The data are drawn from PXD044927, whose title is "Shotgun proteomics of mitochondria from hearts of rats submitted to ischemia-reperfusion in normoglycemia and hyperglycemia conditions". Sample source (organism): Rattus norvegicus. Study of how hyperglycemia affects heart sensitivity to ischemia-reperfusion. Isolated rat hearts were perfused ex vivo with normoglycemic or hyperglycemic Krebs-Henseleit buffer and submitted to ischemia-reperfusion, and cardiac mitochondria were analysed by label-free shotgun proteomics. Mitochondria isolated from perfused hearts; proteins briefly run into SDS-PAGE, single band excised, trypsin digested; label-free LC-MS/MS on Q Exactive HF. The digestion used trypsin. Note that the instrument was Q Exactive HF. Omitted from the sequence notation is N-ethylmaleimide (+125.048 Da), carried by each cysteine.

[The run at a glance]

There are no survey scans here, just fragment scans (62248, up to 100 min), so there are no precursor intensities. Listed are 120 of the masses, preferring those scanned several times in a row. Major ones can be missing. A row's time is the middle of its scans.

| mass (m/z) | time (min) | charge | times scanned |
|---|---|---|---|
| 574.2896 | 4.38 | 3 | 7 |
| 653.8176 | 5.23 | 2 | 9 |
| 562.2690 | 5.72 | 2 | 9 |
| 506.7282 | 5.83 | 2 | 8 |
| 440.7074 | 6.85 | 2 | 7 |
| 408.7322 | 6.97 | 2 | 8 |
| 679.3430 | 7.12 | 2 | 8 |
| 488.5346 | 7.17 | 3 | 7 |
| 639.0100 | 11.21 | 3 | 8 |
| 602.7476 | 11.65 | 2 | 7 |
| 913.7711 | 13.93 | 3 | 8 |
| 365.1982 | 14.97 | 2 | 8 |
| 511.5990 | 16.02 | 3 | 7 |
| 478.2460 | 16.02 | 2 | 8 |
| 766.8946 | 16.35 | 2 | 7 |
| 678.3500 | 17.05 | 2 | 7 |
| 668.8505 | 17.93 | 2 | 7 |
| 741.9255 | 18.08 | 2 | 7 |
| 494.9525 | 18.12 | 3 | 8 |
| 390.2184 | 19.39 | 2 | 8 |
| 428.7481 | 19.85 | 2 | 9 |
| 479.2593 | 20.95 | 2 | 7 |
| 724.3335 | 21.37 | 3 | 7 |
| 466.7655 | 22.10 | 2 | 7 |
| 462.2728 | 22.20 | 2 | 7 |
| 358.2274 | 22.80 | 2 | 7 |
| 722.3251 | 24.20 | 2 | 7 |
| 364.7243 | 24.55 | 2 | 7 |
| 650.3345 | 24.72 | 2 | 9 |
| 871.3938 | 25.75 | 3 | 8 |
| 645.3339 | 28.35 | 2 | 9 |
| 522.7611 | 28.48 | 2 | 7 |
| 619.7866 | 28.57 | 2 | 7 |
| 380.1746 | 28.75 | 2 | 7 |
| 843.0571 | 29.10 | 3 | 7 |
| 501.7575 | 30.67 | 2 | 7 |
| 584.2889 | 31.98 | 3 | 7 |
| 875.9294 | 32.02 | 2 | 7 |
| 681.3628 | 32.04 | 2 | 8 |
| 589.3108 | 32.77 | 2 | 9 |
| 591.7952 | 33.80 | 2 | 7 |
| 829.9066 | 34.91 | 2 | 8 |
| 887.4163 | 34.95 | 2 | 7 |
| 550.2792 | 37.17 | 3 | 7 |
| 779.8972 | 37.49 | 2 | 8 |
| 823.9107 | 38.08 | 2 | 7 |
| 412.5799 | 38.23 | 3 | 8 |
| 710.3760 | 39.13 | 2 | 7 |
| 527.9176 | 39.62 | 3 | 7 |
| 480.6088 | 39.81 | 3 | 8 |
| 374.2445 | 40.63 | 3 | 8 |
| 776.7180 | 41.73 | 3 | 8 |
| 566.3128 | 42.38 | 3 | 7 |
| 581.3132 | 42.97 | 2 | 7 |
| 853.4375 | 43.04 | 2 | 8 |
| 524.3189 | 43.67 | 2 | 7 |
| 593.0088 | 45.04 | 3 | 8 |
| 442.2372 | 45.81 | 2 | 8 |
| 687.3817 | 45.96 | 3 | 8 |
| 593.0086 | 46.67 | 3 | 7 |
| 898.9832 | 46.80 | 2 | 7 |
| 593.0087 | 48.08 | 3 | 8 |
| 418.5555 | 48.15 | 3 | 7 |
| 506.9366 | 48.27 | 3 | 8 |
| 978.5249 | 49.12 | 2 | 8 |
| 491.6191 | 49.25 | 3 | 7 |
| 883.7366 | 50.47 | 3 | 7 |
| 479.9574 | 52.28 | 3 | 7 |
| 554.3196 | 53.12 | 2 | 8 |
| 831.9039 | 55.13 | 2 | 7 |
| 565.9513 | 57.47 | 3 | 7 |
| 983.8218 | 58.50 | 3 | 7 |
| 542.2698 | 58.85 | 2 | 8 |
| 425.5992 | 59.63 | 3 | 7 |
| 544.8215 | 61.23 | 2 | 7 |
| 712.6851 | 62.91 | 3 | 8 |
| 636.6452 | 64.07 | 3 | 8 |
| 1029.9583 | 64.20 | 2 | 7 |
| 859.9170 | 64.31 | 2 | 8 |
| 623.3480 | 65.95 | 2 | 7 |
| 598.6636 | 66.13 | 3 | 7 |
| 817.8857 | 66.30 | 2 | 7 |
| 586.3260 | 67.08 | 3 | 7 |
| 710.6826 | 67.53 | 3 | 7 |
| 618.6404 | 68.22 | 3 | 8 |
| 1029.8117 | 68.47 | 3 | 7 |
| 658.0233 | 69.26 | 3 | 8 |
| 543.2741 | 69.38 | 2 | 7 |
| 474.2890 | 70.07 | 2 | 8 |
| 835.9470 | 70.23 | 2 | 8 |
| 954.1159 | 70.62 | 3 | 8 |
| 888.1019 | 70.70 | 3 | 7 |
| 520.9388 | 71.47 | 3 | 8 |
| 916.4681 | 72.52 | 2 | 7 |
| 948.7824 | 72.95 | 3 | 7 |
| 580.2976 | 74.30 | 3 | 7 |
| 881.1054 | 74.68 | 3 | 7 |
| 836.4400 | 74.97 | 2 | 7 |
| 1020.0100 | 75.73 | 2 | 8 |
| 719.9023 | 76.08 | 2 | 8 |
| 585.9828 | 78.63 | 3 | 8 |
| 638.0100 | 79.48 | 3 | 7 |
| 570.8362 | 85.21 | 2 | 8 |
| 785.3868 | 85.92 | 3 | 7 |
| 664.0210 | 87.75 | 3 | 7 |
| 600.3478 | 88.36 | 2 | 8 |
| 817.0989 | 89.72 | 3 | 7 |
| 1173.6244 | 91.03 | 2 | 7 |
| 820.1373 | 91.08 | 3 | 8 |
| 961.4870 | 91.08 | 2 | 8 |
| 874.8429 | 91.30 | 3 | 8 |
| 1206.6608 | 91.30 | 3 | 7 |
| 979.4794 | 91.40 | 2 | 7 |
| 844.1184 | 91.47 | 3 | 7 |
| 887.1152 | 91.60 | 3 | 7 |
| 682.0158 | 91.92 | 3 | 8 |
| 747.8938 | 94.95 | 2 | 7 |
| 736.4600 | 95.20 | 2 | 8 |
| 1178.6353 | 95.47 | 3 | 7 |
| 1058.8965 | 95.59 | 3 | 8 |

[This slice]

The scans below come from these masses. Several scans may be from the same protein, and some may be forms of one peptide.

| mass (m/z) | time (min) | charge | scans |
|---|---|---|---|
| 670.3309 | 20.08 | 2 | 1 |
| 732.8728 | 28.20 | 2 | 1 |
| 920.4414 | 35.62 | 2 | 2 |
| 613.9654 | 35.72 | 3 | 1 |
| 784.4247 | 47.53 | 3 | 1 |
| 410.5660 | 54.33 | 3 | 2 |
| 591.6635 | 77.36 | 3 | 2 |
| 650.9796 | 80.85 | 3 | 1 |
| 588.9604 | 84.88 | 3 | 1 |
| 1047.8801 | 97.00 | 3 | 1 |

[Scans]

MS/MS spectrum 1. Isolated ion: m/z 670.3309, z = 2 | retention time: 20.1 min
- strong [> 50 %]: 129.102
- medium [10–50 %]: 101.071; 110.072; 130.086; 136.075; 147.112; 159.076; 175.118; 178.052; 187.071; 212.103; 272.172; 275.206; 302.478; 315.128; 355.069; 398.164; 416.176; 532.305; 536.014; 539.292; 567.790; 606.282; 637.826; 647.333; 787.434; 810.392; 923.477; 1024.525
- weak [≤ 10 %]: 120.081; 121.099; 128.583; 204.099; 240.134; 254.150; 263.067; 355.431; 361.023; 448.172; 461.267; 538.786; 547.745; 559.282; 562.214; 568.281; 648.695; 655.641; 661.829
Annotation:
- 101.07: imm(Q)
- 129.10: y1-18
- 130.09: y1-17
- 136.08: imm(Y)
- 147.11: y1
- 159.08: a2
- 187.07: b2
- 275.21: y2
- 315.13: b3
- 398.16: b4-18
- 416.18: b4
- 461.27: y4
- 532.31: y5
- 567.79: y10-18(2+)
- 568.28: y10-17(2+)
- 647.33: y6
- 810.39: y7
- 923.48: y8
- 1024.53: y9
What it could be: {"DAQTLYDAGEKK isolated at M+1": "99%"}
From: Annexin A3 (Anxa3, P14669)

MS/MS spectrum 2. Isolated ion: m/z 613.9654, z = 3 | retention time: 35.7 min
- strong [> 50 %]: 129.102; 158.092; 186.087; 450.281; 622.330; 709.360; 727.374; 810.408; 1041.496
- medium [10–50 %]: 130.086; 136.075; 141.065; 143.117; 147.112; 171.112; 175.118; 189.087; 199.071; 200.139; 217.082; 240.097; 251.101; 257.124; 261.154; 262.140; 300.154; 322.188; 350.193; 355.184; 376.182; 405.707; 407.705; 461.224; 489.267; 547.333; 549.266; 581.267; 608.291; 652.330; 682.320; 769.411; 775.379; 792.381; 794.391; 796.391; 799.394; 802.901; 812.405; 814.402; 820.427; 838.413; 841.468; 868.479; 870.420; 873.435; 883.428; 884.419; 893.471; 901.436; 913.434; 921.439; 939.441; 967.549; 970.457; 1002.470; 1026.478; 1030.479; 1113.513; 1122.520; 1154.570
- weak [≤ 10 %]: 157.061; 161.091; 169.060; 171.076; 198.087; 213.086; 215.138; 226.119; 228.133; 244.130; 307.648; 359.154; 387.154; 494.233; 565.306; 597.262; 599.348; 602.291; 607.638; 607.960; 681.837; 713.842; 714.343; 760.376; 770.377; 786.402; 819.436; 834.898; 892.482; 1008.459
Annotation:
- 129.10: y1-18
- 130.09: y1-17
- 147.11: y1
- 161.09: TS-28 internal
- 171.08: TS-18 internal
- 189.09: TS internal
- 199.07: SE-18 internal
- 200.14: a2
- 217.08: SE internal
- 228.13: b2
- 307.65: b5(2+)
- 355.18: y6(2+)
- 405.71: y7(2+)
- 407.71: b7(2+)
- 450.28: y3
- 461.22: y8-18(2+)
- 565.31: y4
- 597.26: b5-17
- 607.96: prec-18(3+)
- 608.29: prec-17(3+)
- 622.33: y5
- 709.36: y6
- 727.37: b6
- 786.40: a7
- 796.39: b7-18
- 810.41: y7
- 814.40: b7
- 873.44: a8
- 883.43: b8-18
- 901.44: b8
- 921.44: y8-18
- 939.44: y8
- 1026.48: y9
- 1030.48: b9
- 1113.51: y10
What it could be: {"NLRDDISSETSGDFRK": "99%"}
From: Annexin A3 (Anxa3, P14669)
Probable second peptide in the scan: NAAGNFYINDK (2+), giving b2 186.09, b3 257.12, y2 262.14, y3 376.18, y4 489.27, y5 652.33, y6 799.39, y7 913.43, y8 970.46, y9 1041.50

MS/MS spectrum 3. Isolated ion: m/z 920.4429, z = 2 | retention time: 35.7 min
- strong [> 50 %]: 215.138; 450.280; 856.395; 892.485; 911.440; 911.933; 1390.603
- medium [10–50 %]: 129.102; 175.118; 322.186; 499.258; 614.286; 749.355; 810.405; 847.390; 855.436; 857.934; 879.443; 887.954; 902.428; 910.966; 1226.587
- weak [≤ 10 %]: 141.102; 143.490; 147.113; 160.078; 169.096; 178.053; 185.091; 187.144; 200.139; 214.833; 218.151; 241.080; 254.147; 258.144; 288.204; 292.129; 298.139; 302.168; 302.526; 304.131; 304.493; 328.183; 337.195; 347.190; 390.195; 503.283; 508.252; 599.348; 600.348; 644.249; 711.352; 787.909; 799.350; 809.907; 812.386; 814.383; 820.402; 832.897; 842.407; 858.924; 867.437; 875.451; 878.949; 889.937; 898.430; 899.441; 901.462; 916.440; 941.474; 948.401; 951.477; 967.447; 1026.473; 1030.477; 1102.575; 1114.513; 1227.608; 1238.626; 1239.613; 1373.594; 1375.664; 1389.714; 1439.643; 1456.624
Same neutral mass as scan 2, at another charge and at about the same time. The peaks in common include that scan's b9, y1, y3, y7 and y9.
Annotation:
- 129.10: y1-18
- 147.11: y1
- 200.14: a2
- 450.28: y3
- 499.26: b4
- 614.29: b5
- 810.41: y7
- 847.39: b15(2+)
- 911.44: prec-18(2+)
- 911.93: prec-17(2+)
- 1026.47: y9
- 1030.48: b9
- 1226.59: y11
- 1373.59: b13-17
- 1390.60: b13
What it could be: {"NLRDDISSETSGDFRK": "90%"}
From: Annexin A3 (Anxa3, P14669)

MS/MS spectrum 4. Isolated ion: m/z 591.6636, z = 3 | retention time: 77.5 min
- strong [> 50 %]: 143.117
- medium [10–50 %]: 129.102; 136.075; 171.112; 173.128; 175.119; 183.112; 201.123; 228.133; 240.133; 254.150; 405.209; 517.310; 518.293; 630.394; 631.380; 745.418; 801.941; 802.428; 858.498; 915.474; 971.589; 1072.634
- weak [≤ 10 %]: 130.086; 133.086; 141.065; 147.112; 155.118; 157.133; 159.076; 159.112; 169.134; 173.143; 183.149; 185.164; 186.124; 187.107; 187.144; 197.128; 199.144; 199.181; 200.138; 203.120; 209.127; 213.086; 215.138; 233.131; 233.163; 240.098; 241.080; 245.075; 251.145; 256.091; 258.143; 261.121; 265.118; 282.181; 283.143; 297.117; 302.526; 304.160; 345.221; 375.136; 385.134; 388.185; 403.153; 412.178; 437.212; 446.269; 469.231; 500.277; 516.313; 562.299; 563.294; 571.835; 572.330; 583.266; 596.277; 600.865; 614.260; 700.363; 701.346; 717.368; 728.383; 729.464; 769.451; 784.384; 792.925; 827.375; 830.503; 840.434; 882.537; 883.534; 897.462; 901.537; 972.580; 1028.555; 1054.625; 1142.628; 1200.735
Annotation:
- 141.07: GT-18 internal
- 143.12: a2
- 159.08: GT internal
- 171.11: b2
- 175.12: y1
- 187.14: TL-28 internal
- 197.13: TL-18 internal
- 200.14: a3
- 215.14: TL internal
- 228.13: b3
- 240.13: EK-18 internal
- 245.08: DE internal
- 258.14: EK internal
- 304.16: y2
- 388.19: y3-17
- 405.21: y3
- 500.28: y4-18
- 518.29: y4
- 563.29: b11-17(2+)
- 600.87: y10(2+)
- 631.38: y5
- 701.35: b7
- 728.38: y6-17
- 745.42: y6
- 784.38: b8-18
- 792.93: y14-18(2+)
- 801.94: y14(2+)
- 858.50: y7
- 897.46: b9-18
- 915.47: b9
- 971.59: y8
- 1028.56: b10
- 1054.63: y9-18
- 1072.63: y9
- 1200.74: y10
What it could be: {"GIGTDEKTLINILTER": "99%"}
From: Annexin A3 (Anxa3, P14669)
Probable second peptide in the scan: ISVMGGEQAATVLATVAR (3+), giving b2 201.12, y3 345.22, y4 446.27, y5 517.31, y6 630.39, y7 729.46, y8 830.50, y10 972.58

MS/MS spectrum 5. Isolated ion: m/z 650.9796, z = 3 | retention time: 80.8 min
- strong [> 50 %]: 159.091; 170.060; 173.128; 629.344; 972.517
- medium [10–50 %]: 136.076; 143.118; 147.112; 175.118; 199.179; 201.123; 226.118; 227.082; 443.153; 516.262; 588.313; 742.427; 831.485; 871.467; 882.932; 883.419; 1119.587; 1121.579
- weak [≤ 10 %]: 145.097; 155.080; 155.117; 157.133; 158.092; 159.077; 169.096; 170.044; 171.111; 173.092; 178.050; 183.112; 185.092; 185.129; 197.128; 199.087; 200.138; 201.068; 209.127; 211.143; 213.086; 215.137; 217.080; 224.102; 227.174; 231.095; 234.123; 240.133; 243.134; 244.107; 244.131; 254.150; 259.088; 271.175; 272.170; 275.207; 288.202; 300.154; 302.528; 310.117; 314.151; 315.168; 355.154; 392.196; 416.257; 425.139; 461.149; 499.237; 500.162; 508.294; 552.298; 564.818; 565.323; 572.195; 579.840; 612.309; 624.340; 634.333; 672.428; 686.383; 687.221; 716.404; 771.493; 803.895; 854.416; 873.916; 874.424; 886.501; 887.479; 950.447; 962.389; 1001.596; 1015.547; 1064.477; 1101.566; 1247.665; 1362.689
Annotation:
- 158.09: y1-17
- 159.08: GT internal
- 159.09: imm(W)
- 175.12: y1
- 199.18: IL-28 internal
- 213.09: TE-18 internal
- 215.14: EI-28 internal
- 217.08: TD internal
- 227.17: IL internal
- 231.10: TE internal
- 243.13: EI internal
- 244.11: b2
- 244.13: DK internal
- 271.18: y2-17
- 288.20: y2
- 461.15: TDED internal
- 499.24: y3-17
- 516.26: y3
- 612.31: y4-17
- 624.34: y9(2+)
- 629.34: y4
- 742.43: y5
- 803.90: y12(2+)
- 854.42: y13(2+)
- 871.47: y6
- 873.92: y14-18(2+)
- 874.42: y14-17(2+)
- 882.93: y14(2+)
- 962.39: b8-17
- 972.52: y7
- 1101.57: y8-18
- 1119.59: y8
- 1247.67: y9
- 1362.69: y10
What it could be: {"WGTDEDKFTEILCLR": "99%"}
From: Annexin A3 (Anxa3, P14669)

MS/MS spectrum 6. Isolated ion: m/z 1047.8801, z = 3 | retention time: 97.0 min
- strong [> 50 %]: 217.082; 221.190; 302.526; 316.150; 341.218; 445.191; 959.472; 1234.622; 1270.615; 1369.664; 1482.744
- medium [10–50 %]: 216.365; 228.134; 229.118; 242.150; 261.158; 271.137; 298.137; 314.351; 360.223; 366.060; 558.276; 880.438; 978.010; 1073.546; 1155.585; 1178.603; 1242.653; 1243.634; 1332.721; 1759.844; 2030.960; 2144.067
Annotation:
- 229.12: b2
- 341.22: y3
- 445.19: b4
- 558.28: b5
What it could be: {"EVESILKKNSDWIWDWSSRPENVPPK isolated at M+2": "55%"}
From: BCL2 interacting protein 3 (Bnip3, Q9ET45), if the peptide is right

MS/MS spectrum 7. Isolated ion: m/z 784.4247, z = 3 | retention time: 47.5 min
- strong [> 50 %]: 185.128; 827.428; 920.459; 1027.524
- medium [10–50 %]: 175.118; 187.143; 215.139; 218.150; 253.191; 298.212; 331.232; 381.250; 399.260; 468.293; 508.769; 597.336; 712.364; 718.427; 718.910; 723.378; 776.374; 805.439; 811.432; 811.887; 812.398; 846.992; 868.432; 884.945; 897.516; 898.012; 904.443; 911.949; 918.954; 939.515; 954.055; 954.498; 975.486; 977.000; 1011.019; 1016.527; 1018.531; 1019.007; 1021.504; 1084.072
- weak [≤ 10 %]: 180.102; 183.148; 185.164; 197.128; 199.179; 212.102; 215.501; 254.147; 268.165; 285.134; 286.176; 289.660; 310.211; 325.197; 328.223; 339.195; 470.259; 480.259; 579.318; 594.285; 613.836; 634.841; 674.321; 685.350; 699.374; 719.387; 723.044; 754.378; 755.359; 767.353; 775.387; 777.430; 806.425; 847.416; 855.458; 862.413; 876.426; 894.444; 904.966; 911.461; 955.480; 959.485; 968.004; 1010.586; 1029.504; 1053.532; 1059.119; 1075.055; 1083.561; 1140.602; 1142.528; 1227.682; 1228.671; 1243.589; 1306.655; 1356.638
Annotation:
- 185.13: b2
- 187.14: LT-28 internal
- 197.13: LT-18 internal
- 215.14: LT internal
- 218.15: y2
- 268.17: TLA-18 internal
- 286.18: TLA internal
- 298.21: b3
- 310.21: LLT-18 internal
- 328.22: LLT internal
- 331.23: y3
- 381.25: b4-18
- 399.26: b4
- 468.29: y4
- 470.26: y8(2+)
- 579.32: y5-18
- 597.34: y5
- 634.84: y11(2+)
- 685.35: y19(3+)
- 712.36: y6
- 723.04: y20(3+)
- 723.38: y20(3+) isotope
- 811.43: y7
- 827.43: y15(2+)
- 876.43: y16-17(2+)
- 884.95: y16(2+)
- 911.46: y17-18(2+)
- 911.95: y17-17(2+)
- 920.46: y17(2+)
- 939.52: y8
- 968.00: y18-18(2+)
- 977.00: y18(2+)
- 1011.02: b19(2+)
- 1018.53: y19-18(2+)
- 1019.01: y19-17(2+)
- 1027.52: y19(2+)
- 1075.06: y20-18(2+)
- 1083.56: b11
- 1084.07: y20(2+)
- 1140.60: y21(2+)
What it could be: {"ALLTLADGGRDESLKVDEHLAK": "99%"}
From: Annexin A3 (Anxa3, P14669)

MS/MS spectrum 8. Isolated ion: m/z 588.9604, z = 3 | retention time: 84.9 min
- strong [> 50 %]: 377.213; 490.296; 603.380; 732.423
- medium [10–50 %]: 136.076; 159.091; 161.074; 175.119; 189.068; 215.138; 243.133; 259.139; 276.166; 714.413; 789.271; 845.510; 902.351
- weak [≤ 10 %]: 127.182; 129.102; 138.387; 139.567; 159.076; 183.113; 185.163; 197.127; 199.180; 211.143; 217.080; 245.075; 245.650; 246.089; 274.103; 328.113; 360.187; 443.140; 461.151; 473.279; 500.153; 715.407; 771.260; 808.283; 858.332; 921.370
Annotation:
- 159.08: GT internal
- 161.07: a2
- 175.12: y1
- 189.07: b2
- 197.13: TL-18 internal
- 215.14: TL internal
- 217.08: TD internal
- 243.13: IE internal
- 245.08: DE internal
- 245.65: y4(2+)
- 246.09: b3
- 259.14: y2-17
- 274.10: GTD internal
- 276.17: y2
- 360.19: y3-17
- 377.21: y3
- 461.15: TDED internal
- 490.30: y4
- 603.38: y5
- 714.41: y6-18
- 732.42: y6
- 789.27: b8-18
- 845.51: y7
- 902.35: b9-18
What it could be: {"GMGTDEDTLIEILTTR": "99%"}
From: Annexin A3 (Anxa3, P14669)

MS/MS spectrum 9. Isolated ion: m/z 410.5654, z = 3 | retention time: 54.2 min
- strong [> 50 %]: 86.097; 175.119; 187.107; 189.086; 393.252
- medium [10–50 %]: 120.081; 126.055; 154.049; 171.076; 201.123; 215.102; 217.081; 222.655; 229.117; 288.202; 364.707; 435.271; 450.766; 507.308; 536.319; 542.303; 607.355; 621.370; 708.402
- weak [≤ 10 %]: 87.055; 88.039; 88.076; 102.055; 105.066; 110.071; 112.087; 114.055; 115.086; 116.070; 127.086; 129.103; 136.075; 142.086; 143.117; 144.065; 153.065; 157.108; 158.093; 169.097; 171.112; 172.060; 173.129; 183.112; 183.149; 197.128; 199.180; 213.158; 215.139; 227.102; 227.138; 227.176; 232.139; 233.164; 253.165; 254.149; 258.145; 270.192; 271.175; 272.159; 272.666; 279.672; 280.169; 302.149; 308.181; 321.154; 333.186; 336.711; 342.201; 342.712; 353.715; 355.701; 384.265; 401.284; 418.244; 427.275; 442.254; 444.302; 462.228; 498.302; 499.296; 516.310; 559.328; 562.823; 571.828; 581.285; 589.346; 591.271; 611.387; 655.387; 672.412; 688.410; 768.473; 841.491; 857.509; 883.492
Annotation:
- 86.10: imm(L/I)
- 88.04: imm(D)
- 102.06: imm(E)
- 112.09: imm(R-17)
- 157.11: y1-18
- 158.09: y1-17
- 175.12: y1
- 189.09: a2
- 199.18: LL-28 internal
- 201.12: ID-28 internal
- 217.08: b2
- 222.66: y3(2+)
- 227.18: LL internal
- 229.12: ID internal
- 270.19: IR internal
- 280.17: y4(2+)
- 336.71: y5(2+)
- 342.20: IDL internal
- 393.25: y6(2+)
- 427.28: y3-17
- 442.25: y7-17(2+)
- 444.30: y3
- 450.77: y7(2+)
- 498.30: y8-18(2+)
- 507.31: y8(2+)
- 542.30: y4-17
- 559.33: y4
- 562.82: y9-18(2+)
- 571.83: y9(2+)
- 655.39: y5-17
- 672.41: y5
- 768.47: y6-17
- 883.49: y7-17
What it could be: {"SEIDLLDIRR": "99%"}
From: Annexin A3 (Anxa3, P14669)

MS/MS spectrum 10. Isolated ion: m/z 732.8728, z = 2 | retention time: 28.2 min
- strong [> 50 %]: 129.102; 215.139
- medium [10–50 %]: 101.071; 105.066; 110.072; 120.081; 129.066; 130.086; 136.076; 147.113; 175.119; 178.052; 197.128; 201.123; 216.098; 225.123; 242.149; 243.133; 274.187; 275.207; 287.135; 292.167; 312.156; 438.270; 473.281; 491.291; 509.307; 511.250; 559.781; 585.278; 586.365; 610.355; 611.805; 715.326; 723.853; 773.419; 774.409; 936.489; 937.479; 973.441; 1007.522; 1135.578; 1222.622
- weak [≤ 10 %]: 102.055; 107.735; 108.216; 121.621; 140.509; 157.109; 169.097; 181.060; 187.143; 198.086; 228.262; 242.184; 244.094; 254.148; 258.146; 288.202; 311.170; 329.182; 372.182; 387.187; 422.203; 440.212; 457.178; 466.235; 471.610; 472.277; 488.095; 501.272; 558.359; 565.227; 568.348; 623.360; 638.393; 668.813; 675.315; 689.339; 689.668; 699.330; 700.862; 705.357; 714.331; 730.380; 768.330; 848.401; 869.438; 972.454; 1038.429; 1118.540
Annotation:
- 101.07: imm(Q)
- 102.06: a1
- 129.10: y1-18
- 130.09: y1-17
- 136.08: imm(Y)
- 147.11: y1
- 215.14: a2
- 225.12: b2-18
- 243.13: b2
- 275.21: y2
- 287.14: SQA internal
- 311.17: ISQ-18 internal
- 312.16: b3-18
- 329.18: ISQ internal
- 438.27: y3
- 440.21: b4-18
- 509.31: y4
- 511.25: b5-18
- 559.78: y9-17(2+)
- 610.36: y5
- 611.81: y10(2+)
- 773.42: y6
- 936.49: y7
- 1007.52: y8
- 1118.54: y9-17
- 1135.58: y9
- 1222.62: y10
What it could be: {"EISQAYYTAYKK": "99%"}
From: Annexin A3 (Anxa3, P14669)

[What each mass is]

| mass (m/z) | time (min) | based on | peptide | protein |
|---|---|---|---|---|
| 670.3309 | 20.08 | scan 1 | DAQTLYDAGEKK isolated at M+1 | Anxa3 |
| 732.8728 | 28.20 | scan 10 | EISQAYYTAYKK | Anxa3 |
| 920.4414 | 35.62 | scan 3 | NLRDDISSETSGDFRK | Anxa3 |
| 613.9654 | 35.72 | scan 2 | NLRDDISSETSGDFRK | Anxa3 |
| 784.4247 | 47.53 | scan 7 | ALLTLADGGRDESLKVDEHLAK | Anxa3 |
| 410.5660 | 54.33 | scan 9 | SEIDLLDIRR | Anxa3 |
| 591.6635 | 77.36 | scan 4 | GIGTDEKTLINILTER | Anxa3 |
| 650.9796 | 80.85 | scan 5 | WGTDEDKFTEILCLR | Anxa3 |
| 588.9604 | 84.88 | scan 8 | GMGTDEDTLIEILTTR | Anxa3 |
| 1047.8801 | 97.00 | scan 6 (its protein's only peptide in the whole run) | EVESILKKNSDWIWDWSSRPENVPPK isolated at M+2 (uncertain) | Bnip3, if the peptide is right (rests on one peptide) |

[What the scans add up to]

- Scans 1, 2, 3, 4, 5, 7, 8, 9 and 10: 8 peptides of Annexin A3 (Anxa3, P14669). These scans cover residues 34-49, 106-121, 128-177, 179-205 and 281-290 of its 324 residues.